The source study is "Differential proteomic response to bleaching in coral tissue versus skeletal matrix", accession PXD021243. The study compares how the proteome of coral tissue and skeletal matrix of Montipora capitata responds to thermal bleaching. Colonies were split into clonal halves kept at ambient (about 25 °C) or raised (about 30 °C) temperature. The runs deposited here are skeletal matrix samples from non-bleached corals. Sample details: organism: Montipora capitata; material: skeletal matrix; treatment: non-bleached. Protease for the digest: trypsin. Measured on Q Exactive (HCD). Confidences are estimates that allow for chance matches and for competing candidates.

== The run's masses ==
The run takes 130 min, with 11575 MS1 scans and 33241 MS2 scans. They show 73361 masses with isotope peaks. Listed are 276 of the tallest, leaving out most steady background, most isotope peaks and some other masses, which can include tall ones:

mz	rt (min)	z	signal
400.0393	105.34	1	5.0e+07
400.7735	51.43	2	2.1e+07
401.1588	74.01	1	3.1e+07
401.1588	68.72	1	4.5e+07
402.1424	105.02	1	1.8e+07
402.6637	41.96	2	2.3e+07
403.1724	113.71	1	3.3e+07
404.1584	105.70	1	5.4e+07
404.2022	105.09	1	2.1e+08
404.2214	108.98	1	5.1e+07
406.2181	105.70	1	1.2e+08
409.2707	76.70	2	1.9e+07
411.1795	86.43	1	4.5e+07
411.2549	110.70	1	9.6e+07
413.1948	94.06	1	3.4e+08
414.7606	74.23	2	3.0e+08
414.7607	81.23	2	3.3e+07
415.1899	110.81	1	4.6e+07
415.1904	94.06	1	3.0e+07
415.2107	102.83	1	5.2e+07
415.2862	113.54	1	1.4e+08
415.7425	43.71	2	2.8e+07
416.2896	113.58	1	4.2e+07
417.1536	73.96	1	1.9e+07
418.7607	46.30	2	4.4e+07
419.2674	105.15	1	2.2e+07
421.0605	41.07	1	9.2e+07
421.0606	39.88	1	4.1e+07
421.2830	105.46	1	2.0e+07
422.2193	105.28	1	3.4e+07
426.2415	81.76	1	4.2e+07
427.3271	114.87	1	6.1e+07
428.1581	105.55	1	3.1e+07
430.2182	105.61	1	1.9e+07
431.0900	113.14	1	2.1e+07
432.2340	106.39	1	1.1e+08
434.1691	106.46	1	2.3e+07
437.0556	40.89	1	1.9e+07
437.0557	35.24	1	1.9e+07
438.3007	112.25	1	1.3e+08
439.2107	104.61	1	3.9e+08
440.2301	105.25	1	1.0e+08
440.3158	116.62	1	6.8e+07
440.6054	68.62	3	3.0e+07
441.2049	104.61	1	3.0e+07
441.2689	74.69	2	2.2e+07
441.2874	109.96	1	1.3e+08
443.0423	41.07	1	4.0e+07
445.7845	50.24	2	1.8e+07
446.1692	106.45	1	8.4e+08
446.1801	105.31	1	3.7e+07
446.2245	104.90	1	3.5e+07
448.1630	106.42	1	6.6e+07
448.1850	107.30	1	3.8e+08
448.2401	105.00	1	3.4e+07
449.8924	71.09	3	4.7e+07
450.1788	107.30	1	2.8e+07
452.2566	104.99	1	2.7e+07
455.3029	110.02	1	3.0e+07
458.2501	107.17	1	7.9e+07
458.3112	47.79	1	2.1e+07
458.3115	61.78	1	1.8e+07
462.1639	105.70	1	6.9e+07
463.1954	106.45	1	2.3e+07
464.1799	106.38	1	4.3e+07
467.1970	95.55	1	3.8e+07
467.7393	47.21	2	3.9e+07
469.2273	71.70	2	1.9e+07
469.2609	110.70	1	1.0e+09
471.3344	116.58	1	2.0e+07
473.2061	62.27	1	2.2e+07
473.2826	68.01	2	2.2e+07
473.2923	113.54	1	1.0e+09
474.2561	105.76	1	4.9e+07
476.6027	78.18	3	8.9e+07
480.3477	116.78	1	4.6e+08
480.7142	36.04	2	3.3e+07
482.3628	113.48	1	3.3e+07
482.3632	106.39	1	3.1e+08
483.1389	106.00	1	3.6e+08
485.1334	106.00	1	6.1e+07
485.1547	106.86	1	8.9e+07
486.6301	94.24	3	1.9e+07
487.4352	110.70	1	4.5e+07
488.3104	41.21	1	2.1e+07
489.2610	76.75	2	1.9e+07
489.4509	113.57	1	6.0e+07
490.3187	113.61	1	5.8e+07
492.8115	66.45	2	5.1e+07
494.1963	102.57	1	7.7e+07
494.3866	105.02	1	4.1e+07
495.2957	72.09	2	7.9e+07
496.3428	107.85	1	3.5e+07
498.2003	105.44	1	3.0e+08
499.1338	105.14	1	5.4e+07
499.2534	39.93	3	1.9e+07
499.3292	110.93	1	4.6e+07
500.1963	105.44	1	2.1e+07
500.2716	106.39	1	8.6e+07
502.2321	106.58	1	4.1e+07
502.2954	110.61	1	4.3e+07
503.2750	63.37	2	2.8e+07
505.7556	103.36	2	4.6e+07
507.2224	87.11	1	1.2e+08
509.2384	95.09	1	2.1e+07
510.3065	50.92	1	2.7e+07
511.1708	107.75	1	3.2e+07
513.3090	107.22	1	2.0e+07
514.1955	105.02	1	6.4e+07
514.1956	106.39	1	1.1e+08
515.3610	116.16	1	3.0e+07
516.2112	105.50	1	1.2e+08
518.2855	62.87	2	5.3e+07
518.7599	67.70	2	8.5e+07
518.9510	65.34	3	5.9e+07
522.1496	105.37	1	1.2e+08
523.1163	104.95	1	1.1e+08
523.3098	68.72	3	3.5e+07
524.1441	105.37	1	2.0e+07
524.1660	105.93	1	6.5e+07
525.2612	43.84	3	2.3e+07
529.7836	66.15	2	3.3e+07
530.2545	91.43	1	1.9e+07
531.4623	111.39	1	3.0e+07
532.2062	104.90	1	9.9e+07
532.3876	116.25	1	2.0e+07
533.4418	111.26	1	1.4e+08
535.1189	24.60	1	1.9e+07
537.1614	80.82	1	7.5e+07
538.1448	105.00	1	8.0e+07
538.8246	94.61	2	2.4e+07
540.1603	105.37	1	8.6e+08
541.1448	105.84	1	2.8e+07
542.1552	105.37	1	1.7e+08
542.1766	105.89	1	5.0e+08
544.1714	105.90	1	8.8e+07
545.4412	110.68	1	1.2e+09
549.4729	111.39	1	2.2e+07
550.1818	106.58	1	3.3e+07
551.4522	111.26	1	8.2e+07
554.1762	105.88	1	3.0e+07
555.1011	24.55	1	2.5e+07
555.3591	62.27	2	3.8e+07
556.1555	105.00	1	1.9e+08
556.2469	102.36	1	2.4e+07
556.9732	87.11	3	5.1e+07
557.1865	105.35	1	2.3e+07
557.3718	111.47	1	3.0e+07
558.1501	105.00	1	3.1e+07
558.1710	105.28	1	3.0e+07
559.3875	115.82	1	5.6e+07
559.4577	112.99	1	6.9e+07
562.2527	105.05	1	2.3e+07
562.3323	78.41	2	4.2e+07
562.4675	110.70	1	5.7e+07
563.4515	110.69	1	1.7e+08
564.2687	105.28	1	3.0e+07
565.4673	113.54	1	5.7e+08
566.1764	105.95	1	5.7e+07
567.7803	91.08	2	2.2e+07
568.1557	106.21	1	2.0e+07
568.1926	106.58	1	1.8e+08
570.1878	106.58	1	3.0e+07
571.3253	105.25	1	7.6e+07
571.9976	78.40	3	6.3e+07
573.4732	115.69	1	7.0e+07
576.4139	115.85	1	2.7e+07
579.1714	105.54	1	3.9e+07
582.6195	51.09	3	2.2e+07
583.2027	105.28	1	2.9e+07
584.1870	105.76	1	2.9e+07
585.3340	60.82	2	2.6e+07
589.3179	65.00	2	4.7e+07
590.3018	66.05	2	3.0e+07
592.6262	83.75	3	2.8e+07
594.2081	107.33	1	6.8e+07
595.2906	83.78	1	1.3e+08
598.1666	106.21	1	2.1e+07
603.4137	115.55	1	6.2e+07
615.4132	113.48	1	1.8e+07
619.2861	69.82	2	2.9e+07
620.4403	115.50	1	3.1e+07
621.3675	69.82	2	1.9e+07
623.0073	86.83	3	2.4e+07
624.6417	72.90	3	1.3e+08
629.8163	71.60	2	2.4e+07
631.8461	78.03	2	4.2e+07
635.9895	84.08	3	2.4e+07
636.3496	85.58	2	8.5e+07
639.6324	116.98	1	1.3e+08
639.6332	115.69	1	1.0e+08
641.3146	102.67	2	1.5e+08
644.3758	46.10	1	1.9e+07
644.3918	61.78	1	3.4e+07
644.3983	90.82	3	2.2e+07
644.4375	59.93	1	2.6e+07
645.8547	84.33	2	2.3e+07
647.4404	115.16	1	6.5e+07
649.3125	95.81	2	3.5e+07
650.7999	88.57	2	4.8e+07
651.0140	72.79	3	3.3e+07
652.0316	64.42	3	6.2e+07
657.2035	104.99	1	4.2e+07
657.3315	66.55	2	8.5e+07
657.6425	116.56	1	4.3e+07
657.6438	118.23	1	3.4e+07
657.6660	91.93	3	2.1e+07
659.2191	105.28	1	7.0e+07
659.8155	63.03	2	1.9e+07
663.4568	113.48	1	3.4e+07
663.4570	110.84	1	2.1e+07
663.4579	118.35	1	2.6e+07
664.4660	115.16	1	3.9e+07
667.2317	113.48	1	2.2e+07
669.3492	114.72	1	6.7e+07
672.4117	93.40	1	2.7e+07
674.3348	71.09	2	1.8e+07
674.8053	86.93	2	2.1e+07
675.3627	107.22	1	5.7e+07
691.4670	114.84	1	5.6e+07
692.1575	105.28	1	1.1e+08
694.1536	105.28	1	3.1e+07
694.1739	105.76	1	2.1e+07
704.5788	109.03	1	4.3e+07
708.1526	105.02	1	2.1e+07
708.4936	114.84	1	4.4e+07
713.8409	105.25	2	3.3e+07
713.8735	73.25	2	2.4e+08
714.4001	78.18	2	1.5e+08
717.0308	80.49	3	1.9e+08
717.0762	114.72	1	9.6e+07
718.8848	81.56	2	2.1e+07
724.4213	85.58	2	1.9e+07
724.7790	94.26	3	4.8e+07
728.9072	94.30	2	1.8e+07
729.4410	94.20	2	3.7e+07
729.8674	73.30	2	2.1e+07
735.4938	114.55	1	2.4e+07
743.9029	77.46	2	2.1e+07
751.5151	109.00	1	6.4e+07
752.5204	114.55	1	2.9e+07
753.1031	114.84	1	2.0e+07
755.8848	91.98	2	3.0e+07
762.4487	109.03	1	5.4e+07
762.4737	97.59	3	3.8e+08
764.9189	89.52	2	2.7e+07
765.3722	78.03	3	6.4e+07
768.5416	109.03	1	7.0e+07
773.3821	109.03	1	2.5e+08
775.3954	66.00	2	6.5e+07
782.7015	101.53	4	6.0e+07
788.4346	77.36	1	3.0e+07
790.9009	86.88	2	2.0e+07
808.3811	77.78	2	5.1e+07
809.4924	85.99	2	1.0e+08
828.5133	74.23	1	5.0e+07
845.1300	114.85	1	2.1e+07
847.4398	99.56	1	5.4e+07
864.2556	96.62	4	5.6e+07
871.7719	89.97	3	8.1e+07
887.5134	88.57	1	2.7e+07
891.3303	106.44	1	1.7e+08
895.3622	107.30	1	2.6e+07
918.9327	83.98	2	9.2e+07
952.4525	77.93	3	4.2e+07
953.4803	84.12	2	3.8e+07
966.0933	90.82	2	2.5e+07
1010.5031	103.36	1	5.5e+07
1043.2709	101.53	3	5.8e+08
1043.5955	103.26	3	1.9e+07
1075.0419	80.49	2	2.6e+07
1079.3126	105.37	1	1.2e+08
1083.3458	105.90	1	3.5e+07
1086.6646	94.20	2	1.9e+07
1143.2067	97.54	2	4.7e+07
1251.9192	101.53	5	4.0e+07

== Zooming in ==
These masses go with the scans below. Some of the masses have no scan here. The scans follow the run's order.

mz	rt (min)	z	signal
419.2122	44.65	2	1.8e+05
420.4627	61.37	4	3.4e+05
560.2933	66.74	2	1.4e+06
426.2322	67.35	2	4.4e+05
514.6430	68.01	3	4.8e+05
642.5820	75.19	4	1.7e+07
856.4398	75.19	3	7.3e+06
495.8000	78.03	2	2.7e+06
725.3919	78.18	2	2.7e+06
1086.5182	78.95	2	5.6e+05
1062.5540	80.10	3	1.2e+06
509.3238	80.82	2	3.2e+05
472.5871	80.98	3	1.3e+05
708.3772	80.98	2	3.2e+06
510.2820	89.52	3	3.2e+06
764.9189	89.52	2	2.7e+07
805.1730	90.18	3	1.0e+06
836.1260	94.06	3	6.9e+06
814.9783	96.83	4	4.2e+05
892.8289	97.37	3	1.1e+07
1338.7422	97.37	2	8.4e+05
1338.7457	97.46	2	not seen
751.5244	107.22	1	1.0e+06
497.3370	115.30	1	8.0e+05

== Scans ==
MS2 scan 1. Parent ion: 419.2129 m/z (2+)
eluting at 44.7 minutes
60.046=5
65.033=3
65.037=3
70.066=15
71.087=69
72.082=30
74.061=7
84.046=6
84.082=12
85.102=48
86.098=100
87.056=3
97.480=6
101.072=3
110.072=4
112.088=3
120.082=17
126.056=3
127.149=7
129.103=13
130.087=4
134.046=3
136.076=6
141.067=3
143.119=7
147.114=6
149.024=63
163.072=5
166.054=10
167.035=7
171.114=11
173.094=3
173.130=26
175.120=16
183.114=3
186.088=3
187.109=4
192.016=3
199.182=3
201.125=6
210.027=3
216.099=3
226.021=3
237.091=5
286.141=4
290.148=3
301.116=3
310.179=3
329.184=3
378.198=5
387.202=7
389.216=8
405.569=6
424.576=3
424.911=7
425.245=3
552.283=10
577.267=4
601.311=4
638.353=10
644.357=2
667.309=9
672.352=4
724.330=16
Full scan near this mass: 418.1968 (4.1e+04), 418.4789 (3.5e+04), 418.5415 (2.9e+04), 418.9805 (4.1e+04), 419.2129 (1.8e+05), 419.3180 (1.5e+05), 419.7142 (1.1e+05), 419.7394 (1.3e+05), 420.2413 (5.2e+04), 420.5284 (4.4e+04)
Match: LGDYVDR
Confidence in the match: 90%
Identified fragments:
- Imm-V, 72.08
- Imm-L/I, 86.10
- Imm-R-NH3, 112.09
- Imm-Y, 136.08
- a2+, 143.12
- b2+, 171.11
- y1+, 175.12
- b3+, 286.14
- y2+, 290.15
- y3+, 389.22
- y4+, 552.28
- y5+, 667.31
- y6+, 724.33

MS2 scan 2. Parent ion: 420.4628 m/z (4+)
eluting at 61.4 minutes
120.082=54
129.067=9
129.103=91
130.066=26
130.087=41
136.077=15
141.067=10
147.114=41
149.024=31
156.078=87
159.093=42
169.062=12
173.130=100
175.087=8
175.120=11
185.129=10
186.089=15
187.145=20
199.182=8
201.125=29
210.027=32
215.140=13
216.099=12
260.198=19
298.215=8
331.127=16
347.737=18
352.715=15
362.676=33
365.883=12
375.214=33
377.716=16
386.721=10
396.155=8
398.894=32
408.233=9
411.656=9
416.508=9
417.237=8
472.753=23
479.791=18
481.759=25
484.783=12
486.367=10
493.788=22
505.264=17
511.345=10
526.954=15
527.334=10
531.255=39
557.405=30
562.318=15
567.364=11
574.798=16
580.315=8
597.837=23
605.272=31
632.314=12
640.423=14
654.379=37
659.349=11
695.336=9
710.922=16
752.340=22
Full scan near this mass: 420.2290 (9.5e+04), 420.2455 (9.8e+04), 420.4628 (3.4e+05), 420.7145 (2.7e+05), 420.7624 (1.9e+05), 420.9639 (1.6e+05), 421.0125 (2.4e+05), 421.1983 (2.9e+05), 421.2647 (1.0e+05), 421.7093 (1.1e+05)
Match: SLTNDWEEHLAVKH
Confidence in the match: 99%
Identified fragments:
- y1+, 156.08
- Imm-W, 159.09
- a2+, 173.13
- b2+, 201.13
- internal TND, 331.13
- y6++, 352.72
- internal EEH, 396.16
- y7-H2O++, 408.23
- y7++, 417.24
- y8-H2O++, 472.75
- y8++, 481.76
- y5+, 567.36
- y9++, 574.80
- y10++, 632.31

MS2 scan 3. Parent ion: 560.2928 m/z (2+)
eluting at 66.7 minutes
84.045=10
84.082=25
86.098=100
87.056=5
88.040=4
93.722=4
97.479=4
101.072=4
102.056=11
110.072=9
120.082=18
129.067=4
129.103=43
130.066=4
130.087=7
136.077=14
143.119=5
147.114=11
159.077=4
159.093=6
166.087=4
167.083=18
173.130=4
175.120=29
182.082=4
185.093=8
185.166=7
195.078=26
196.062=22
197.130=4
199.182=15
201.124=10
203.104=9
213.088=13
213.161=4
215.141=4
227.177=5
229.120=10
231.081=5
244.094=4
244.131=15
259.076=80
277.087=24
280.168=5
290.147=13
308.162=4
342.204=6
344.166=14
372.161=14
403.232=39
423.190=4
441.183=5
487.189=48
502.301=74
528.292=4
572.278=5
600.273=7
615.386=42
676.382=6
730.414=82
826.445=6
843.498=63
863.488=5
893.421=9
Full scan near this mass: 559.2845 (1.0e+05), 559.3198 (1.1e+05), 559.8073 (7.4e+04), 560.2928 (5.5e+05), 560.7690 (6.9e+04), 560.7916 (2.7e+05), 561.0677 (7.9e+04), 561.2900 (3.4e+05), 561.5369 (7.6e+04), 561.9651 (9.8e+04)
Match: EM(+15.99)IDIVLDR
Confidence in the match: 99%
Identified fragments:
- Imm-E-H2O, 84.05
- Imm-L/I, 86.10
- Imm-D, 88.04
- a1+, 102.06
- y1+, 175.12
- internal IV-CO, 185.17
- internal ID-CO, 201.12
- b2-CH4SO+, 213.09
- internal IV, 213.16
- internal ID, 229.12
- b2-H2O+, 259.08
- b2+, 277.09
- y2+, 290.15
- internal IDI, 342.20
- b3-H2O+, 372.16
- y3+, 403.23
- b4-H2O+, 487.19
- y4+, 502.30
- precursor-CH4SO++, 528.29
- b5-H2O+, 600.27
- y5+, 615.39
- y6+, 730.41
- y7+, 843.50

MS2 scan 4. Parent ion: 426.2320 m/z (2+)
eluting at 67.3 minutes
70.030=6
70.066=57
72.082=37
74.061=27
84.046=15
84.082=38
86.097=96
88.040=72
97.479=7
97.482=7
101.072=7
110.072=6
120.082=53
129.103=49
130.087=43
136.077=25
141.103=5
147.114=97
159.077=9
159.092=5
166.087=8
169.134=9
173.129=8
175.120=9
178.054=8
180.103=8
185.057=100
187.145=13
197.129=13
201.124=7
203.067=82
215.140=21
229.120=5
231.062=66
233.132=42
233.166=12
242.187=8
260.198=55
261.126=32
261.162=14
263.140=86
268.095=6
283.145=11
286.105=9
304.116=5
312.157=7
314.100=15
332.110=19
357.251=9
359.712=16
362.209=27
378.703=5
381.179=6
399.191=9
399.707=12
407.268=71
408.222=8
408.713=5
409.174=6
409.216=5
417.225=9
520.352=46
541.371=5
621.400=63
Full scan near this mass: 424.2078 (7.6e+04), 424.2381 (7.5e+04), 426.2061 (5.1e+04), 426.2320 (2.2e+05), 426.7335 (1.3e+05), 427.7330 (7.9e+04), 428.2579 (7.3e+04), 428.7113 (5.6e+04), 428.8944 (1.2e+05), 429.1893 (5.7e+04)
Match: DDTIFIK
Confidence in the match: 50%
Also possible: DDTLFLK (confidence 50%)
Identified fragments under the best match:
- Imm-T, 74.06
- Imm-K-NH3, 84.08
- Imm-L/I, 86.10
- a1+, 88.04
- Imm-F, 120.08
- y1-H2O+, 129.10
- y1-NH3+, 130.09
- y1+, 147.11
- internal TI-CO, 187.15
- internal TI-H2O, 197.13
- a2+, 203.07
- internal TI, 215.14
- b2+, 231.06
- internal IF-CO, 233.17
- y2-H2O+, 242.19
- y2+, 260.20
- internal IF, 261.16
- a3+, 304.12
- b3-H2O+, 314.10
- b3+, 332.11
- y6-H2O++, 359.71
- internal TIF, 362.21
- y3+, 407.27
- precursor-H2O++, 417.23
- y4+, 520.35
- y5+, 621.40

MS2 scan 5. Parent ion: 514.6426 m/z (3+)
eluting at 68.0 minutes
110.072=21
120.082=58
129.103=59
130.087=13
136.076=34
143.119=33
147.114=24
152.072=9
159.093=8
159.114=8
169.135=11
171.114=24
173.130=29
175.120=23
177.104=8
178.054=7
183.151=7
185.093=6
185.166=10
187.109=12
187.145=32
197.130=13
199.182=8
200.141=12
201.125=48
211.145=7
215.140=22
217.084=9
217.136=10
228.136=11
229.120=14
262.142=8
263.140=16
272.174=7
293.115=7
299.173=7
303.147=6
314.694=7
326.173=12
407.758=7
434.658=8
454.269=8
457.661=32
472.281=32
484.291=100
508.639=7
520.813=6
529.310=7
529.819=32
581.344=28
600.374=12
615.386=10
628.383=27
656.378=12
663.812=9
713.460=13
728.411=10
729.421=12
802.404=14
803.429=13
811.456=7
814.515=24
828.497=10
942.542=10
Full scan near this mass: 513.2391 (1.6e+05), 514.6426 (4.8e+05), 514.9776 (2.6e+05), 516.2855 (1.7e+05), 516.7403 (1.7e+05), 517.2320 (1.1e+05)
Match: RVLDPFTIKPLDK
Confidence in the match: 99%
Identified fragments:
- Imm-F, 120.08
- y1-H2O+, 129.10
- y1-NH3+, 130.09
- y1+, 147.11
- y2+, 262.14
- internal LDP, 326.17
- y7++, 407.76
- y4-H2O+, 454.27
- y4+, 472.28
- b4+, 484.29
- precursor-H2O+++, 508.64
- y9-H2O++, 520.81
- y9++, 529.82
- b5+, 581.34
- y5+, 600.37
- y6+, 713.46
- b6+, 728.41
- b7-H2O+, 811.46
- y7+, 814.52
- b8+, 942.54

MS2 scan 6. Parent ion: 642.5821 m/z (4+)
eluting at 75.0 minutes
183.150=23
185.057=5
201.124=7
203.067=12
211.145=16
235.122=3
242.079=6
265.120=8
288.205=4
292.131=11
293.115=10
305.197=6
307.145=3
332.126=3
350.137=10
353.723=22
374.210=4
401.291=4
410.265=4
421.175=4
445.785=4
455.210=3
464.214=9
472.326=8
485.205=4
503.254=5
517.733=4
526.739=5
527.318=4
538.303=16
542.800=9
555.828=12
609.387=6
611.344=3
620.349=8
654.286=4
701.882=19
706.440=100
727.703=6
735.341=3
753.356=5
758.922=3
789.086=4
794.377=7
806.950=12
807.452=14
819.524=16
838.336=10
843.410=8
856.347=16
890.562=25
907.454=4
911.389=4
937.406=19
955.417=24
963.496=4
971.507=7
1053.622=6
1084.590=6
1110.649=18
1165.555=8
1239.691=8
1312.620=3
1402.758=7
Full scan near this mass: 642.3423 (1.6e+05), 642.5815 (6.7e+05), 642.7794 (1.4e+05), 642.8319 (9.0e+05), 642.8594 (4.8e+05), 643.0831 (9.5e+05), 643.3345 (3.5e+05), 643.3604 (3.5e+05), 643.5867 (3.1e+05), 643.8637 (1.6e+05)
Match: DSGDGVSHTVPIYEGYALPHAIIR
Confidence in the match: 50%
Also possible: DSGDGVSHTVPIYEGYALPHAILR (confidence 50%)
Identified fragments under the best match:
- internal PI-CO, 183.15
- b2-H2O+, 185.06
- internal TV, 201.12
- b2+, 203.07
- internal PI, 211.15
- internal PH, 235.12
- b3-H2O+, 242.08
- internal YE-CO, 265.12
- y2+, 288.21
- internal GYA, 292.13
- internal YE, 293.12
- y5++, 305.20
- internal YEG-H2O, 332.13
- internal YEG, 350.14
- y6++, 353.72
- internal PIY, 374.21
- y3+, 401.29
- y7++, 410.27
- internal EGYA, 421.18
- y8++, 445.79
- y4+, 472.33
- internal PIYE, 503.25
- b11-H2O++, 517.73
- b11++, 526.74
- y9++, 527.32
- y14+++, 538.30
- y10++, 555.83
- y5+, 609.39
- y11-H2O++, 611.34
- y11++, 620.35
- y12++, 701.88
- y6+, 706.44
- y22+++, 789.09
- y14++, 806.95
- y14++ iso1, 807.45
- y7+, 819.52
- b9-H2O+, 838.34
- b9+, 856.35
- y8+, 890.56
- b10-H2O+, 937.41
- b10+, 955.42
- y9+, 1053.62
- y10+, 1110.65
- b12+, 1165.56
- y11+, 1239.69
- y12+, 1402.76

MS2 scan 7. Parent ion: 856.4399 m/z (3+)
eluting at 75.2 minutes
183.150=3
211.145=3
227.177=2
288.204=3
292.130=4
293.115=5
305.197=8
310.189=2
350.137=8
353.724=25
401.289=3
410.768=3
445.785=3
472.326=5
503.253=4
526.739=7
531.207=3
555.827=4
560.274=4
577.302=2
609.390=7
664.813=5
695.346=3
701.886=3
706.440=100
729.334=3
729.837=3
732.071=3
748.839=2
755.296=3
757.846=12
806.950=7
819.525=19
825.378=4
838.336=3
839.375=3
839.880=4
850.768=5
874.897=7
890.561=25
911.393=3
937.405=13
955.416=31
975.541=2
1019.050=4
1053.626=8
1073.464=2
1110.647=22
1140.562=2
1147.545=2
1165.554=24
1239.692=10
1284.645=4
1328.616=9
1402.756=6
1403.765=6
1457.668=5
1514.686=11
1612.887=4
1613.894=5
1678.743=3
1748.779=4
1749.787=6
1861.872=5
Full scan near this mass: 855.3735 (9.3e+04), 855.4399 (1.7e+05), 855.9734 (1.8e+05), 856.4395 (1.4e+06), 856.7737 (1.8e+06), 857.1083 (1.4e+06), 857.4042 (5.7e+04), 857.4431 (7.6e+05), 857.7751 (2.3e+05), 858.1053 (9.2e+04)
Match: DSGDGVSHTVPIYEGYALPHAIIR
Confidence in the match: 50%
Also possible: DSGDGVSHTVPIYEGYALPHAILR (confidence 50%)
Identified fragments under the best match:
- internal PI-CO, 183.15
- internal PI, 211.15
- internal II, 227.18
- y2+, 288.20
- internal GYA, 292.13
- internal YE, 293.12
- y5++, 305.20
- internal YEG, 350.14
- y6++, 353.72
- y3+, 401.29
- y8++, 445.79
- y4+, 472.33
- internal PIYE, 503.25
- b11++, 526.74
- b6+, 531.21
- y10++, 555.83
- internal PIYEG, 560.27
- y5+, 609.39
- b13++, 664.81
- y12++, 701.89
- y6+, 706.44
- b14++, 729.33
- b14++ iso1, 729.84
- b15-H2O++, 748.84
- b8+, 755.30
- b15++, 757.85
- y14++, 806.95
- y7+, 819.53
- b9-H2O+, 838.34
- b16++, 839.38
- b16++ iso1, 839.88
- precursor-NH3+++, 850.77
- b17++, 874.90
- y8+, 890.56
- b10-H2O+, 937.41
- b10+, 955.42
- y17++, 975.54
- y18++, 1019.05
- y9+, 1053.63
- y10+, 1110.65
- b22++, 1140.56
- b12-H2O+, 1147.55
- b12+, 1165.55
- y11+, 1239.69
- b13+, 1328.62
- y12+, 1402.76
- y12+ iso1, 1403.77
- b14+, 1457.67
- b15+, 1514.69
- y14+, 1612.89
- y14+ iso1, 1613.89
- b17+, 1748.78
- b17+ iso1, 1749.79
- b18+, 1861.87

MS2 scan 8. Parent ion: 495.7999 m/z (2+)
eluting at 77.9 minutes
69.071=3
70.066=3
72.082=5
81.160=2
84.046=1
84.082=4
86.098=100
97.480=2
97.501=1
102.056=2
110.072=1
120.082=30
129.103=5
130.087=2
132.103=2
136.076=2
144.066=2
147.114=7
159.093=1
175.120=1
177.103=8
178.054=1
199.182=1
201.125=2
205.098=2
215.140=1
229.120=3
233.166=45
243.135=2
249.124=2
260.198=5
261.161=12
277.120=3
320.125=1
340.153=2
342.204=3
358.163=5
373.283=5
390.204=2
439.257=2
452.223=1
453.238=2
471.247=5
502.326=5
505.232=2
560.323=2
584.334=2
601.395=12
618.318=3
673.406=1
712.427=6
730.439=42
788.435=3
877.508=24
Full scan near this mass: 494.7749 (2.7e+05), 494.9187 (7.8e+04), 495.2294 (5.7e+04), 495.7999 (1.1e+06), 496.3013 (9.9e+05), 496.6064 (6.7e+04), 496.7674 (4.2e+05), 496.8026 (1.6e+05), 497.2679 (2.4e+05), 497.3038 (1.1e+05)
Match: IFEVELIK
Confidence in the match: 99%
Identified fragments:
- Imm-V, 72.08
- Imm-E-H2O, 84.05
- Imm-K-NH3, 84.08
- Imm-L/I, 86.10
- Imm-E, 102.06
- Imm-F, 120.08
- y1-H2O+, 129.10
- y1-NH3+, 130.09
- y1+, 147.11
- internal EV-CO, 201.13
- internal EL-CO, 215.14
- internal EV, 229.12
- a2+, 233.17
- internal EL, 243.14
- internal FE-CO, 249.12
- y2+, 260.20
- b2+, 261.16
- internal FE, 277.12
- internal EVE-H2O, 340.15
- internal VEL, 342.20
- internal EVE, 358.16
- y3+, 373.28
- b3+, 390.20
- y7++, 439.26
- internal EVEL, 471.25
- y4+, 502.33
- internal FEVE, 505.23
- y5+, 601.40
- b5+, 618.32
- y6-H2O+, 712.43
- y6+, 730.44
- y7+, 877.51

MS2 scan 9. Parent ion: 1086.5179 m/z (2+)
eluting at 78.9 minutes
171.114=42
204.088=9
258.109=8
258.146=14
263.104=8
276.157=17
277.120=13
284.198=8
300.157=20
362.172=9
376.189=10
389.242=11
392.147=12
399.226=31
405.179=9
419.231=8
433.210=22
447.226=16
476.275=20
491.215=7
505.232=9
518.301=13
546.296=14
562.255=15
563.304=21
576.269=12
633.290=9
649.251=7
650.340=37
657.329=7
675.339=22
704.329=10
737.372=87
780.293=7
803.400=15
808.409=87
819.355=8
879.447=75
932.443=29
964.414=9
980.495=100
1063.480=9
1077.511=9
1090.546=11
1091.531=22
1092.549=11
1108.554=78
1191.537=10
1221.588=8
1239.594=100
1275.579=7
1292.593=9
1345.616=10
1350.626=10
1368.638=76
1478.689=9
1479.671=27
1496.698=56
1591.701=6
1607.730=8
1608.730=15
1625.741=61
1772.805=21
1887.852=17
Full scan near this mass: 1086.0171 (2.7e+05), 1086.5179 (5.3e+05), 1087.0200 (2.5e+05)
Match: VALDFEEEMQTAASSSSLEK
Confidence in the match: 90%
Identified fragments:
- b2+, 171.11
- y2-H2O+, 258.15
- internal DF, 263.10
- y2+, 276.16
- internal FE, 277.12
- b3+, 284.20
- internal ALD, 300.16
- internal LDF, 376.19
- y3+, 389.24
- internal DFE, 392.15
- b4+, 399.23
- internal ALDF, 447.23
- y4+, 476.28
- internal LDFE, 505.23
- a5+, 518.30
- b5+, 546.30
- y5+, 563.30
- y6+, 650.34
- b6-H2O+, 657.33
- b6+, 675.34
- y7+, 737.37
- y8+, 808.41
- y9+, 879.45
- y10+, 980.50
- precursor-H2O++, 1077.51
- y11-H2O+, 1090.55
- y11-NH3+, 1091.53
- y11+, 1108.55
- y12-H2O+, 1221.59
- y12+, 1239.59
- y13-H2O+, 1350.63
- y13+, 1368.64
- y14-H2O+, 1479.67
- b15-H2O+, 1591.70

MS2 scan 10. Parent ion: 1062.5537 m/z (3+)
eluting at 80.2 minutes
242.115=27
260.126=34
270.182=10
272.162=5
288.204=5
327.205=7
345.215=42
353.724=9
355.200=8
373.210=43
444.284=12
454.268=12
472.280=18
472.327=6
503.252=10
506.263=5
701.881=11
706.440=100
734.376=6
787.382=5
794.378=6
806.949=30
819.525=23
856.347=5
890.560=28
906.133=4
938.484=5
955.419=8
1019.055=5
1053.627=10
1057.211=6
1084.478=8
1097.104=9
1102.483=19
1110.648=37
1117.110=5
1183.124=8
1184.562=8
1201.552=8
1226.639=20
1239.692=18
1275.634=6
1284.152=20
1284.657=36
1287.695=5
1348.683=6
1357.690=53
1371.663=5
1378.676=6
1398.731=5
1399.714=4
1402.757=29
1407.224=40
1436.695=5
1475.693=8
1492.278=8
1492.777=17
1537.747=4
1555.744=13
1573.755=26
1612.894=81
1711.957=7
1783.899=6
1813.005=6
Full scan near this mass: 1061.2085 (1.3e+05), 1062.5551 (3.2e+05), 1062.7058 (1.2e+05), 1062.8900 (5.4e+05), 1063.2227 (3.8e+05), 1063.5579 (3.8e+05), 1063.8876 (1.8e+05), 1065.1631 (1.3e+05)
Match: TTGIVFDSGDGVSHTVPIYEGYALPHAIIR
Confidence in the match: 50%
Also possible: TTGIVFDSGDGVSHTVPIYEGYALPHAILR (confidence 50%)
Identified fragments under the best match:
- b3-H2O+, 242.12
- b3+, 260.13
- internal GIV, 270.18
- internal TGI, 272.16
- y2+, 288.20
- a4+, 345.22
- y6++, 353.72
- b4-H2O+, 355.20
- b4+, 373.21
- a5+, 444.28
- b5-H2O+, 454.27
- b5+, 472.28
- y4+, 472.33
- internal PIYE, 503.25
- y12++, 701.88
- y6+, 706.44
- b7+, 734.38
- b16++, 787.38
- y14++, 806.95
- y7+, 819.53
- y8+, 890.56
- y18++, 1019.06
- y9+, 1053.63
- y20++, 1097.10
- y10+, 1110.65
- y22++, 1183.12
- y23++, 1226.64
- y11+, 1239.69
- y24-NH3++, 1275.63
- y24++, 1284.15
- y24++ iso1, 1284.66
- y25-H2O++, 1348.68
- y25++, 1357.69
- y12+, 1402.76
- y26++, 1407.22
- y28++, 1492.28
- y28++ iso1, 1492.78
- b16-H2O+, 1555.74
- b16+, 1573.76
- y14+, 1612.89
- y15+, 1711.96
- b18+, 1783.90
- y16+, 1813.01

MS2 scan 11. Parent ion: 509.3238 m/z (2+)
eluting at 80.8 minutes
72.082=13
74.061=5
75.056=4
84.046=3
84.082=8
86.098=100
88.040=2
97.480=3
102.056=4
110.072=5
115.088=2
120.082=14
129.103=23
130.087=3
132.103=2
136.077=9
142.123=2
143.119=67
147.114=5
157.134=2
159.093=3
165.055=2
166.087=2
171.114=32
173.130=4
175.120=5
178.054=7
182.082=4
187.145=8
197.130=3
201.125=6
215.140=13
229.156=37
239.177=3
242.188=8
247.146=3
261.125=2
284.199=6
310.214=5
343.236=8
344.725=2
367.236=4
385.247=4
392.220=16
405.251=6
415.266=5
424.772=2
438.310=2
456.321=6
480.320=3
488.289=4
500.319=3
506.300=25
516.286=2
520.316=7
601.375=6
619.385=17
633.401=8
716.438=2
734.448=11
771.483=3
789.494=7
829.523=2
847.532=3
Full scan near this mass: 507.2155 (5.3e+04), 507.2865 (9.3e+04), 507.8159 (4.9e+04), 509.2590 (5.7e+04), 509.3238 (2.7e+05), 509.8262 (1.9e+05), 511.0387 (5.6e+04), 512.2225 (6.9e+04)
Match: GILTLKYPI
Confidence in the match: 99%
Identified fragments:
- Imm-T, 74.06
- Imm-K-NH3, 84.08
- Imm-L/I, 86.10
- y1+, 132.10
- Imm-Y, 136.08
- a2+, 143.12
- b2+, 171.11
- internal LT-CO, 187.15
- internal LT-H2O, 197.13
- internal LT, 215.14
- y2+, 229.16
- internal LK, 242.19
- internal YP, 261.13
- b3+, 284.20
- internal TLK, 343.24
- b4-H2O+, 367.24
- b4+, 385.25
- y3+, 392.22
- internal LKY, 405.25
- y7-H2O++, 415.27
- internal LTLK, 456.32
- b5-H2O+, 480.32
- precursor-H2O++, 500.32
- internal TLKY, 506.30
- y4+, 520.32
- y5+, 633.40
- y6-H2O+, 716.44
- y6+, 734.45
- b7-H2O+, 771.48
- b7+, 789.49
- y7-H2O+, 829.52
- y7+, 847.53

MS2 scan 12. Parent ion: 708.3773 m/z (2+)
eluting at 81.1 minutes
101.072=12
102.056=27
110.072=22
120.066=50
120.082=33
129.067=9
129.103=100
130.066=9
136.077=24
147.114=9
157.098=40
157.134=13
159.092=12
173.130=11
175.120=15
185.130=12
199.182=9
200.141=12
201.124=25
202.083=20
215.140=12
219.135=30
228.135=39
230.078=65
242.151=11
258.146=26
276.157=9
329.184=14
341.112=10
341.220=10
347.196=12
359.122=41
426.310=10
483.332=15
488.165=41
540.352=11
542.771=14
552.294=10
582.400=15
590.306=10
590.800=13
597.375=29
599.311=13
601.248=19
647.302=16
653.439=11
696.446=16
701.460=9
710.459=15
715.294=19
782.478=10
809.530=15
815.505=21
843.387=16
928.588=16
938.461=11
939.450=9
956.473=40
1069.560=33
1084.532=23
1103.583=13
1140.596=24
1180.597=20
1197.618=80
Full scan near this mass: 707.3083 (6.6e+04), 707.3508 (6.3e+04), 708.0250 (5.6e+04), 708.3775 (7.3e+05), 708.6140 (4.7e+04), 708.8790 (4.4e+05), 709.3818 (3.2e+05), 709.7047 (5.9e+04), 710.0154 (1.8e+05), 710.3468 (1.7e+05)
Match: NDEELNKLLGGIT
Confidence in the match: 99%
Identified fragments:
- y1-H2O+, 102.06
- y1+, 120.07
- a2+, 202.08
- y2-H2O+, 215.14
- internal LGG, 228.14
- b2+, 230.08
- y4-H2O+, 329.18
- b3-H2O+, 341.11
- internal LLGG, 341.22
- y4+, 347.20
- b3+, 359.12
- b4+, 488.17
- b5+, 601.25
- y7+, 701.46
- b6+, 715.29
- y8+, 815.51
- b7+, 843.39
- y9+, 928.59
- b8-H2O+, 938.46
- b8-NH3+, 939.45
- b8+, 956.47
- b9+, 1069.56

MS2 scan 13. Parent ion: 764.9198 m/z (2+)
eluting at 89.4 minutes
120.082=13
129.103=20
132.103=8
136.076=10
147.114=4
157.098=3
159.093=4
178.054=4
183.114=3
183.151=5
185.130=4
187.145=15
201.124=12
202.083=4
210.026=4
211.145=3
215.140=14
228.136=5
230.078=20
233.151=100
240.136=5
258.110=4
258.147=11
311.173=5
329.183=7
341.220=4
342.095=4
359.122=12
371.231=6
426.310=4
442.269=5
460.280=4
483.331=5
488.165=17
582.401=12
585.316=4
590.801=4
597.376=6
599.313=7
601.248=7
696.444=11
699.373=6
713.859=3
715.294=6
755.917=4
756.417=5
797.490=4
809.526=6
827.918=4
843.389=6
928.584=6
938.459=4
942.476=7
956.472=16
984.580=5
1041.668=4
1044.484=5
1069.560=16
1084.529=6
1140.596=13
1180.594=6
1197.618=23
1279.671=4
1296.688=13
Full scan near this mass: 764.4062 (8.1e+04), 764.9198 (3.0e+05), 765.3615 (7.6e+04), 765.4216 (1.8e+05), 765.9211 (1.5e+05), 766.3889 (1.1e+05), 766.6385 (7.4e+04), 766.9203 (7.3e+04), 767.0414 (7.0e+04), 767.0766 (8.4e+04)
Against scan 12, the neutral mass is about 113.09 Da heavier. The peaks in common include that scan's b2+, b3+, b4+, b5+, b6+, b7+, b8+ and b9+. Shifted by that mass: that scan's y1+ to 233.15 (y2+ here), y4+ to 460.28 (y5+ here), y8+ to 928.58 (y9+ here), y9+ to 1041.67 (y10+ here).
Match: NDEELNKLLGGITI
Confidence in the match: 99%
Identified fragments:
- y1+, 132.10
- a2+, 202.08
- y2-H2O+, 215.14
- internal LN, 228.14
- b2+, 230.08
- y2+, 233.15
- internal GGIT, 329.18
- internal LLGG, 341.22
- b3-NH3+, 342.10
- b3+, 359.12
- y5-H2O+, 442.27
- y5+, 460.28
- b4+, 488.17
- b5+, 601.25
- b13++, 699.37
- b6+, 715.29
- precursor-H2O++, 755.92
- precursor-H2O++ iso1, 756.42
- b7+, 843.39
- y9+, 928.58
- b8-H2O+, 938.46
- b8+, 956.47
- y10+, 1041.67
- b9+, 1069.56
- b12-NH3+, 1279.67
- b12+, 1296.69

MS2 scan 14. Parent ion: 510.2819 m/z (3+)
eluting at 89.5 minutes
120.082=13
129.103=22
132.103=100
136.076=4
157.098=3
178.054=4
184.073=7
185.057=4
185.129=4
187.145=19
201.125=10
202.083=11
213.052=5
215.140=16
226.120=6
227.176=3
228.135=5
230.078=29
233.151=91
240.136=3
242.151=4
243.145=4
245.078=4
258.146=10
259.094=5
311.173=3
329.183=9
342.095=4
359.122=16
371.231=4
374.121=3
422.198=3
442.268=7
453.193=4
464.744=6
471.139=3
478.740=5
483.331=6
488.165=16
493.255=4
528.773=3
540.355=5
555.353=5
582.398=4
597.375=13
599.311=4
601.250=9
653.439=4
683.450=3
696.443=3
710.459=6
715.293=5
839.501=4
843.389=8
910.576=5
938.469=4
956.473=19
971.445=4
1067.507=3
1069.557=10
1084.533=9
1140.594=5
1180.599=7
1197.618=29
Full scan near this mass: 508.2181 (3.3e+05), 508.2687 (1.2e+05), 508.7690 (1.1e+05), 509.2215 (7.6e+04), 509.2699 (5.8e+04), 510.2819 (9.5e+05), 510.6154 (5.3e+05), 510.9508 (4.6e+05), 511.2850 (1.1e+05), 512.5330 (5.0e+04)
Same neutral mass as scan 13, in a different charge state and at about the same time. Recurring here: that scan's b4+, b5+, b6+, b7+, b8+, b9+, y1+ and y2+.
Match: NDEELNKLLGGITI
Confidence in the match: 99%
Identified fragments:
- y1+, 132.10
- a2+, 202.08
- b2-NH3+, 213.05
- y2-H2O+, 215.14
- internal LL, 227.18
- internal LN, 228.14
- b2+, 230.08
- y2+, 233.15
- internal NK, 243.15
- internal DE, 245.08
- internal EE, 259.09
- internal GGIT, 329.18
- b3-NH3+, 342.10
- b3+, 359.12
- internal DEE, 374.12
- b7++, 422.20
- y5-H2O+, 442.27
- b4-NH3+, 471.14
- b8++, 478.74
- b4+, 488.17
- y6-H2O+, 555.35
- b5+, 601.25
- b6+, 715.29
- b7+, 843.39
- y9-H2O+, 910.58
- b8-H2O+, 938.47
- b8+, 956.47
- b9+, 1069.56

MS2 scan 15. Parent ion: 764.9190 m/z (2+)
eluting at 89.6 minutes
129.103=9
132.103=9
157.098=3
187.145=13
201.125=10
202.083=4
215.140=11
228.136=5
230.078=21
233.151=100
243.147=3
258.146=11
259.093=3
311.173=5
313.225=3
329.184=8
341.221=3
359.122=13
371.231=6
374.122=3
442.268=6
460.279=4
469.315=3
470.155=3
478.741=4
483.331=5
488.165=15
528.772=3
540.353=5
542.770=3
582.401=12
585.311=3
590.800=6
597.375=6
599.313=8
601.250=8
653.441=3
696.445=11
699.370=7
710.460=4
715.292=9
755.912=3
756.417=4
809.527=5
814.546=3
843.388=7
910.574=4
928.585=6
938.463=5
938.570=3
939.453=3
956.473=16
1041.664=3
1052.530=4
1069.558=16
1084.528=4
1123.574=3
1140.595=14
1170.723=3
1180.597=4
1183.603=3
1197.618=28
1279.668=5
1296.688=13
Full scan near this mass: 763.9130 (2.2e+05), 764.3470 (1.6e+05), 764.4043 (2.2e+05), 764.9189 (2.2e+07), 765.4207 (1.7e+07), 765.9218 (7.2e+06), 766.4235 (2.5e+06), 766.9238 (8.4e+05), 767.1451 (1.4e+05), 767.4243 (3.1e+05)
Same neutral mass as scan 14, at another charge and at about the same time. Recurring here: that scan's b5+, b6+, b7+, b8+, b8++, b9+, y1+ and y2+.
Match: NDEELNKLLGGITI
Confidence in the match: 99%
Identified fragments:
- y1+, 132.10
- a2+, 202.08
- y2-H2O+, 215.14
- internal LN, 228.14
- b2+, 230.08
- y2+, 233.15
- internal NK, 243.15
- internal EE, 259.09
- internal GGIT, 329.18
- internal LLGG, 341.22
- b3+, 359.12
- internal DEE, 374.12
- y5-H2O+, 442.27
- y5+, 460.28
- internal LNKL, 469.32
- b4-H2O+, 470.16
- b8++, 478.74
- b4+, 488.17
- b5+, 601.25
- b13++, 699.37
- b6+, 715.29
- precursor-H2O++, 755.91
- precursor-H2O++ iso1, 756.42
- y8+, 814.55
- b7+, 843.39
- y9-H2O+, 910.57
- y9+, 928.59
- b8-H2O+, 938.46
- b8-NH3+, 939.45
- b8+, 956.47
- y10+, 1041.66
- b9-NH3+, 1052.53
- b9+, 1069.56
- y11+, 1170.72
- b11+, 1183.60
- b12-NH3+, 1279.67
- b12+, 1296.69

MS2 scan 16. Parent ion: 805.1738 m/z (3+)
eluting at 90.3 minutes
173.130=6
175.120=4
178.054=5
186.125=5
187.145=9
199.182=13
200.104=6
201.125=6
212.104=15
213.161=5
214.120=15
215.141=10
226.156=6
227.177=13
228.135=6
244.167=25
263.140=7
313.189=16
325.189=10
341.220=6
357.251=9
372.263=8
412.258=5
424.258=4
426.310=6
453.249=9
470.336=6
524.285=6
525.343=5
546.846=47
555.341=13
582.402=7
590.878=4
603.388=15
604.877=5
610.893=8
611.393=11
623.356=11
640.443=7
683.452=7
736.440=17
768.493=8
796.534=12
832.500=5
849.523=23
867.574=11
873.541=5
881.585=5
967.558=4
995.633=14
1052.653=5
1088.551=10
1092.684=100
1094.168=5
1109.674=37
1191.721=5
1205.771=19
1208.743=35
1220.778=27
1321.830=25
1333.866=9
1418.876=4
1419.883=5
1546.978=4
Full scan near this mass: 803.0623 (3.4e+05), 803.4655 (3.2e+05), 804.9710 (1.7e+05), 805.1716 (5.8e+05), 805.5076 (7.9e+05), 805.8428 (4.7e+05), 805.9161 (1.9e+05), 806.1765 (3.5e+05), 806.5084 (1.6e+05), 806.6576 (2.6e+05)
Match: KLLGGITIAQGGVLPNIQAVLLPK
Confidence in the match: 99%
Identified fragments:
- internal IT-CO, 187.15
- internal LL-CO, 199.18
- internal AQ, 200.10
- internal PN, 212.10
- internal VL, 213.16
- internal GGV, 214.12
- internal IT, 215.14
- b5-H2O++, 226.16
- internal LL, 227.18
- internal NI, 228.14
- y2+, 244.17
- internal IAQ, 313.19
- internal LPN, 325.19
- internal LLGG, 341.22
- y3+, 357.25
- internal IQAV, 412.26
- internal VLPN, 424.26
- internal PNIQ, 453.25
- y4+, 470.34
- internal PNIQA, 524.29
- y10++, 546.85
- b12++, 555.34
- b6+, 582.40
- y11++, 603.39
- b13++, 604.88
- internal PNIQAV, 623.36
- y6+, 640.44
- b7+, 683.45
- b8+, 796.53
- b9+, 867.57
- y8+, 881.59
- b10+, 995.63
- b11+, 1052.65
- y10+, 1092.68
- b12+, 1109.67
- b13-NH3+, 1191.72
- y11+, 1205.77
- b13+, 1208.74
- b14+, 1321.83
- b15+, 1418.88
- b15+ iso1, 1419.88

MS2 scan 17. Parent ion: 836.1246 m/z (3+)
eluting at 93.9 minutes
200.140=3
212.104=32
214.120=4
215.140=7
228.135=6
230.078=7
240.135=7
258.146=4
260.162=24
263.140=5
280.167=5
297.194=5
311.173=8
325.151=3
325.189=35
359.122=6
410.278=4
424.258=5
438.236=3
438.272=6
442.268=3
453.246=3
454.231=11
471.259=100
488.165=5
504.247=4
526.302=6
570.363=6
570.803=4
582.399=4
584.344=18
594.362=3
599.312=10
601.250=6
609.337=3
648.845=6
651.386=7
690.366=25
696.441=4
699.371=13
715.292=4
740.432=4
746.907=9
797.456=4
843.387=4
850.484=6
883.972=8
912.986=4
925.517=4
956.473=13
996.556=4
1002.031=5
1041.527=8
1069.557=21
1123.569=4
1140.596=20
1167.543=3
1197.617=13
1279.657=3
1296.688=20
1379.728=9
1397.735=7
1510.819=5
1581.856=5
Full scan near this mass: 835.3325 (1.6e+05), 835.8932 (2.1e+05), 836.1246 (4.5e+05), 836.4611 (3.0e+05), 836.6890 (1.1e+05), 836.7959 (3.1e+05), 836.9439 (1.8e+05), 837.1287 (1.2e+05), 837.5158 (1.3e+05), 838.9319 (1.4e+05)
Compared with scan 13, this peptide measures about 977.53 Da heavier. Shared peaks include that scan's b4+, b5+, b6+, b7+, b8+, b9+, b12+ and b13++.
Match: NDEELNKLLGGITIAQGGVLPNIQ
Confidence in the match: 99%
Identified fragments:
- internal LN-CO, 200.14
- internal PN, 212.10
- internal GGV, 214.12
- internal IT, 215.14
- internal LN, 228.14
- b2+, 230.08
- y2+, 260.16
- internal LPN, 325.19
- b3+, 359.12
- internal VLPN, 424.26
- internal LPNI, 438.27
- y4-H2O+, 453.25
- y4-NH3+, 454.23
- y4+, 471.26
- b4+, 488.17
- y5+, 584.34
- b5+, 601.25
- b12++, 648.85
- b13-H2O++, 690.37
- b13++, 699.37
- b6+, 715.29
- y7+, 740.43
- b14-H2O++, 746.91
- y8+, 797.46
- b7+, 843.39
- b17++, 883.97
- y9+, 925.52
- b8+, 956.47
- y10+, 996.56
- b9+, 1069.56
- b12-NH3+, 1279.66
- b12+, 1296.69
- b13-H2O+, 1379.73
- b13+, 1397.74
- b14+, 1510.82
- b15+, 1581.86

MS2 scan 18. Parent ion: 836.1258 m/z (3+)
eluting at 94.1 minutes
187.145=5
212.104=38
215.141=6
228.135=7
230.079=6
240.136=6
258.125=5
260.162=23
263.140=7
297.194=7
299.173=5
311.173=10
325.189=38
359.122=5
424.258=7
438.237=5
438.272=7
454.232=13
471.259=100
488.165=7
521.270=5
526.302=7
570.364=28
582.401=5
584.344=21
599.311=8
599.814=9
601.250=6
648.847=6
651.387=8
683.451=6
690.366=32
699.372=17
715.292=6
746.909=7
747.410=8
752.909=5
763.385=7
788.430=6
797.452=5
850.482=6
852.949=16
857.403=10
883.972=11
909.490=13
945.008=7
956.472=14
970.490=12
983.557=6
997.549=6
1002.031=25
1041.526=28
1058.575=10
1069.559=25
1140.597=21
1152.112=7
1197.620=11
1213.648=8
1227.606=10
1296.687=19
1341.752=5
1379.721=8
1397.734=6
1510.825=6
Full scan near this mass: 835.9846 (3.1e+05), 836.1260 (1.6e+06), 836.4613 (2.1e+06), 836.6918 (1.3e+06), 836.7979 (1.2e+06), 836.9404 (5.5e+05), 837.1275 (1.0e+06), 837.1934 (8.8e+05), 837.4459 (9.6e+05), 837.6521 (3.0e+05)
The same precursor as scan 17 and at about the same time. Recurring here: scan 17's b13+, b13++, b14+, b17++, y2+, y4+, y5+ and y8+.
Match: NDEELNKLLGGITIAQGGVLPNIQ
Confidence in the match: 99%
Identified fragments:
- internal IT-CO, 187.15
- internal PN, 212.10
- internal IT, 215.14
- internal LN, 228.14
- b2+, 230.08
- y2+, 260.16
- internal LPN, 325.19
- b3+, 359.12
- internal VLPN, 424.26
- internal LPNI, 438.27
- y4-NH3+, 454.23
- y4+, 471.26
- b4+, 488.17
- y5+, 584.34
- b5+, 601.25
- b12++, 648.85
- b13-H2O++, 690.37
- b13++, 699.37
- b6+, 715.29
- b14-H2O++, 746.91
- b14-H2O++ iso1, 747.41
- y8+, 797.45
- b17++, 883.97
- b8+, 956.47
- b21-NH3++, 1058.58
- b9+, 1069.56
- b12+, 1296.69
- b13-H2O+, 1379.72
- b13+, 1397.73
- b14+, 1510.83

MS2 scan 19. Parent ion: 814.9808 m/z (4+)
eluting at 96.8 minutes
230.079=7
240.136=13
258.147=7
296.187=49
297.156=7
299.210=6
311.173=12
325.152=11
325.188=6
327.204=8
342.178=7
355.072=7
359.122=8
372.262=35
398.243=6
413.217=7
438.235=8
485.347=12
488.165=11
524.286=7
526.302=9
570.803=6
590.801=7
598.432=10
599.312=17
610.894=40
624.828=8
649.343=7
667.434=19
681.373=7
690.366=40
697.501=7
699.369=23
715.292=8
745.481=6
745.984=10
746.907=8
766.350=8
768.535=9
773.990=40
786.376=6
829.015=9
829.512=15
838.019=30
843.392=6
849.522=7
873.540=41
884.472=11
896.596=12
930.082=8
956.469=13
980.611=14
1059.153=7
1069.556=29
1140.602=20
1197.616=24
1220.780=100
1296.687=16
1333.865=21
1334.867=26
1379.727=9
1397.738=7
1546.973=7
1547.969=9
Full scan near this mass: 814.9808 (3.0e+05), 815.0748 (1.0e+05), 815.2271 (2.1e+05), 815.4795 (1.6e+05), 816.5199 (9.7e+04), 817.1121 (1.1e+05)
Match: NDEELNKLLGGITIAQGGVLPNIQAVLLPKK as its M+1 isotope
Confidence in the match: 99%
Identified fragments:
- b2+, 230.08
- internal LPN, 325.19
- internal GGVL, 327.20
- internal QGGV, 342.18
- b3+, 359.12
- y3+, 372.26
- y4+, 485.35
- b4+, 488.17
- internal PNIQA, 524.29
- y5+, 598.43
- y11++, 610.89
- y12++, 667.43
- b13-H2O++, 690.37
- y6+, 697.50
- b13++, 699.37
- b6+, 715.29
- y14++, 745.48
- y14++ iso1, 745.98
- b14-H2O++, 746.91
- y7+, 768.54
- y15++, 773.99
- y16-NH3++, 829.51
- y16++, 838.02
- b7+, 843.39
- y17++, 873.54
- y8+, 896.60
- y18++, 930.08
- b8+, 956.47
- y19++, 980.61
- b9+, 1069.56
- y11+, 1220.78
- b12+, 1296.69
- y12+, 1333.87
- y12+ iso1, 1334.87
- b13-H2O+, 1379.73
- b13+, 1397.74
- y15+, 1546.97
- y15+ iso1, 1547.97

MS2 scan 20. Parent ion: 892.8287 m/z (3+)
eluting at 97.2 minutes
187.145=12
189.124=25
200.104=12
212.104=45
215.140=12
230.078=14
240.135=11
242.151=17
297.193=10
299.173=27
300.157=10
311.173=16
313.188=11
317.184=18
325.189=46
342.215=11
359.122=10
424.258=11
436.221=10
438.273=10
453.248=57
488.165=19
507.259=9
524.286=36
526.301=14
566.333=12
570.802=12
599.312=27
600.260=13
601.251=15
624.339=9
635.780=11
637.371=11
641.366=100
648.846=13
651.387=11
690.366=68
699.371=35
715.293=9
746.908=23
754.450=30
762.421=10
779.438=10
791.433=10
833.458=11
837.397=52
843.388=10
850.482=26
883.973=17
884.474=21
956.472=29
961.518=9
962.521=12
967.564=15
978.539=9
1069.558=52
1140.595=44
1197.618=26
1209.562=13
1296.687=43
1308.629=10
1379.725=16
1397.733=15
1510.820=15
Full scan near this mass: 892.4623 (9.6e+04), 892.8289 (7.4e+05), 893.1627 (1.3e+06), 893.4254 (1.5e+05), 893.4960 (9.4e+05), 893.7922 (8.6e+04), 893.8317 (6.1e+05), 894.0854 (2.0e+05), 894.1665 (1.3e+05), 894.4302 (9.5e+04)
Compared with scan 18, this peptide measures about 170.11 Da heavier. Shared peaks include that scan's b8+, b9+, b12+, b12++, b13+, b13++, b14+ and b17++. Shifted by that mass: that scan's y4+ to 641.37 (y6+ here), y5+ to 754.45 (y7+ here), y8+ to 967.56 (y10+ here).
Match: NDEELNKLLGGITIAQGGVLPNIQAV
Confidence in the match: 99%
Identified fragments:
- internal IT-CO, 187.15
- y2+, 189.12
- internal AQ, 200.10
- internal PN, 212.10
- internal IT, 215.14
- b2+, 230.08
- internal IQ, 242.15
- y3-H2O+, 299.17
- y3-NH3+, 300.16
- internal IAQ, 313.19
- y3+, 317.18
- internal LPN, 325.19
- b3+, 359.12
- internal VLPN, 424.26
- internal LPNI, 438.27
- internal PNIQ, 453.25
- b4+, 488.17
- internal PNIQA, 524.29
- b5+, 601.25
- y6-NH3+, 624.34
- y6+, 641.37
- b12++, 648.85
- b13-H2O++, 690.37
- b13++, 699.37
- b6+, 715.29
- b14-H2O++, 746.91
- y7+, 754.45
- b15++, 791.43
- b7+, 843.39
- b17++, 883.97
- b17++ iso1, 884.47
- b8+, 956.47
- y10+, 967.56
- b9+, 1069.56
- b12+, 1296.69
- b13-H2O+, 1379.73
- b13+, 1397.73
- b14+, 1510.82

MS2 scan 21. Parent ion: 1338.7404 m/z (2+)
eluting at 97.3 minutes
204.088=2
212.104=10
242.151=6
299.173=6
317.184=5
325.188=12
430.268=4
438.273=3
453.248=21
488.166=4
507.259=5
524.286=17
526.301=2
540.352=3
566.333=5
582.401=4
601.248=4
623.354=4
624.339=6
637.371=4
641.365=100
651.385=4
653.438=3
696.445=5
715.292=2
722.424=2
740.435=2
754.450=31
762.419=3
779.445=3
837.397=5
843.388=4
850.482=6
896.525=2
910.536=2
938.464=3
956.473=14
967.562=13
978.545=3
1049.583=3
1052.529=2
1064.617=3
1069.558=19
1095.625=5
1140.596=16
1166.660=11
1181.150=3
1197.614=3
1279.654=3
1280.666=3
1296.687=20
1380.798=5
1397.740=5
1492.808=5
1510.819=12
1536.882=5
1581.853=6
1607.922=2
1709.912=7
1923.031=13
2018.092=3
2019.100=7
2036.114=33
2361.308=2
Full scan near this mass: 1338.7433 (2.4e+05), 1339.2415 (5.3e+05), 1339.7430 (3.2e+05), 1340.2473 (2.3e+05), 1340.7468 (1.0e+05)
The same neutral mass as scan 20, at another charge and at about the same time. Shared peaks include scan 20's b9+, b12+, b13+, b14+, y3+, y6+, y7+ and y10+.
Match: NDEELNKLLGGITIAQGGVLPNIQAV
Confidence in the match: 99%
Identified fragments:
- internal PN, 212.10
- internal IQ, 242.15
- y3-H2O+, 299.17
- y3+, 317.18
- internal LPN, 325.19
- y4+, 430.27
- internal LPNI, 438.27
- internal PNIQ, 453.25
- b4+, 488.17
- internal PNIQA, 524.29
- b5+, 601.25
- y6-NH3+, 624.34
- y6+, 641.37
- b6+, 715.29
- y7+, 754.45
- b7+, 843.39
- y9+, 910.54
- b8-H2O+, 938.46
- b8+, 956.47
- y10+, 967.56
- b9-NH3+, 1052.53
- b9+, 1069.56
- y11+, 1095.63
- y12+, 1166.66
- b12-NH3+, 1279.65
- b12-NH3+ iso1, 1280.67
- b12+, 1296.69
- y14+, 1380.80
- b13+, 1397.74
- b14-H2O+, 1492.81
- b14+, 1510.82
- b15+, 1581.85
- y17+, 1607.92
- b16+, 1709.91
- b19+, 1923.03
- b20-H2O+, 2018.09
- b20-NH3+, 2019.10
- b20+, 2036.11

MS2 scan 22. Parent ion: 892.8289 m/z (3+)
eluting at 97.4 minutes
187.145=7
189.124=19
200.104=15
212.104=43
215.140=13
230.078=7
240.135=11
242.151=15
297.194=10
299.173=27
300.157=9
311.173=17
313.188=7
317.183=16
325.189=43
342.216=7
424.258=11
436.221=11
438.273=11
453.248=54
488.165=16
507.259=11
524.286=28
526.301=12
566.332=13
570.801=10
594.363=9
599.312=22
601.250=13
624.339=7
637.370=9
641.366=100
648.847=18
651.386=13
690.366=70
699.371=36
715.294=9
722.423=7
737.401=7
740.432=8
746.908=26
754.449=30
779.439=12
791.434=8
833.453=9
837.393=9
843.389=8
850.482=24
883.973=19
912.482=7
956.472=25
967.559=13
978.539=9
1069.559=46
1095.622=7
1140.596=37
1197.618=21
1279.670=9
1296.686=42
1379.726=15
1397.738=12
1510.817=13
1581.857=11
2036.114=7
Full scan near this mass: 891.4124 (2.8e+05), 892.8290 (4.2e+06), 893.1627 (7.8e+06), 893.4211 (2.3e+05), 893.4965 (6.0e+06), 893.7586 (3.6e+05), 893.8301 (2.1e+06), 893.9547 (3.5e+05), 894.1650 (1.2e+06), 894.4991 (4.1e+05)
The same precursor as scan 20 and at about the same time. The peaks in common include scan 20's b14+, b15++, b17++, y2+, y3+, y6+, y7+ and y10+.
Match: NDEELNKLLGGITIAQGGVLPNIQAV
Confidence in the match: 99%
Identified fragments:
- internal IT-CO, 187.15
- y2+, 189.12
- internal AQ, 200.10
- internal PN, 212.10
- internal IT, 215.14
- b2+, 230.08
- internal IQ, 242.15
- y3-H2O+, 299.17
- y3-NH3+, 300.16
- internal IAQ, 313.19
- y3+, 317.18
- internal LPN, 325.19
- internal VLPN, 424.26
- internal LPNI, 438.27
- internal PNIQ, 453.25
- b4+, 488.17
- internal PNIQA, 524.29
- b5+, 601.25
- y6-NH3+, 624.34
- y6+, 641.37
- b12++, 648.85
- b13-H2O++, 690.37
- b13++, 699.37
- b6+, 715.29
- b14-H2O++, 746.91
- y7+, 754.45
- b15++, 791.43
- b7+, 843.39
- b17++, 883.97
- b18++, 912.48
- b8+, 956.47
- y10+, 967.56
- b9+, 1069.56
- y11+, 1095.62
- b12-NH3+, 1279.67
- b12+, 1296.69
- b13-H2O+, 1379.73
- b13+, 1397.74
- b14+, 1510.82
- b15+, 1581.86
- b20+, 2036.11

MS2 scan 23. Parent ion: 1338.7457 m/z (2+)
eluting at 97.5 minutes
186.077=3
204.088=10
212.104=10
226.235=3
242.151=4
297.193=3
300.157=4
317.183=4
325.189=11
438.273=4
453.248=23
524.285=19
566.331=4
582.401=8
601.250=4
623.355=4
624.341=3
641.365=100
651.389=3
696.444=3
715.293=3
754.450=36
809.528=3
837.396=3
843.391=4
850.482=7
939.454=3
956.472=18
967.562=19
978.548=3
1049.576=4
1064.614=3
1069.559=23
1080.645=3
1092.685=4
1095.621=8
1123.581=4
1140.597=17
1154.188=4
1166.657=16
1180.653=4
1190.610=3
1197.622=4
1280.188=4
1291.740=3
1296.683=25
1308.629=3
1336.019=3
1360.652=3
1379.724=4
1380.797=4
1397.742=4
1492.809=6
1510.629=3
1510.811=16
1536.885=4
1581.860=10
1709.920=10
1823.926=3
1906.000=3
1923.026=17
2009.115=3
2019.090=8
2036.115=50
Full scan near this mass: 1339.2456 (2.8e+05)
The same precursor as scan 21 and at about the same time. Shared peaks include that scan's b20+, y3+, y6+, y7+, y10+, y11+, y12+ and y14+.
Match: NDEELNKLLGGITIAQGGVLPNIQAV
Confidence in the match: 99%
Identified fragments:
- internal PN, 212.10
- internal IQ, 242.15
- y3-NH3+, 300.16
- y3+, 317.18
- internal LPN, 325.19
- internal LPNI, 438.27
- internal PNIQ, 453.25
- internal PNIQA, 524.29
- b5+, 601.25
- y6-NH3+, 624.34
- y6+, 641.37
- b6+, 715.29
- y7+, 754.45
- b7+, 843.39
- b8-NH3+, 939.45
- b8+, 956.47
- y10+, 967.56
- b9+, 1069.56
- y11+, 1095.62
- y12+, 1166.66
- b23++, 1180.65
- b25++, 1280.19
- b12+, 1296.68
- b13-H2O+, 1379.72
- y14+, 1380.80
- b13+, 1397.74
- b14-H2O+, 1492.81
- b14+, 1510.81
- b15+, 1581.86
- b16+, 1709.92
- b19-NH3+, 1906.00
- b19+, 1923.03
- b20-NH3+, 2019.09
- b20+, 2036.12

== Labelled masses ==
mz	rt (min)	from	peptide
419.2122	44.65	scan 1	LGDYVDR
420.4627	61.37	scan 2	SLTNDWEEHLAVKH
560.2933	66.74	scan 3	EM(+15.99)IDIVLDR
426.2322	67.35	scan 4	DDTIFIK (I or L uncertain)
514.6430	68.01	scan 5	RVLDPFTIKPLDK
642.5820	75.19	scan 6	DSGDGVSHTVPIYEGYALPHAIIR (I or L uncertain)
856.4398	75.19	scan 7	DSGDGVSHTVPIYEGYALPHAIIR (I or L uncertain)
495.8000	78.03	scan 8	IFEVELIK
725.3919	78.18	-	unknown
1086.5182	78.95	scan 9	VALDFEEEMQTAASSSSLEK
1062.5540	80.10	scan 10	TTGIVFDSGDGVSHTVPIYEGYALPHAIIR (I or L uncertain)
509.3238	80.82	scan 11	GILTLKYPI
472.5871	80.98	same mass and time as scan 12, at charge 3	NDEELNKLLGGIT
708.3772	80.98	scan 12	NDEELNKLLGGIT
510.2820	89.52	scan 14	NDEELNKLLGGITI
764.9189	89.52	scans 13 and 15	NDEELNKLLGGITI
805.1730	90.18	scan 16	KLLGGITIAQGGVLPNIQAVLLPK
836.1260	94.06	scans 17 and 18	NDEELNKLLGGITIAQGGVLPNIQ
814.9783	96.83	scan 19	NDEELNKLLGGITIAQGGVLPNIQAVLLPKK as its M+1 isotope
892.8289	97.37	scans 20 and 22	NDEELNKLLGGITIAQGGVLPNIQAV
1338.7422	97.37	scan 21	NDEELNKLLGGITIAQGGVLPNIQAV
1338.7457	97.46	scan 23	NDEELNKLLGGITIAQGGVLPNIQAV
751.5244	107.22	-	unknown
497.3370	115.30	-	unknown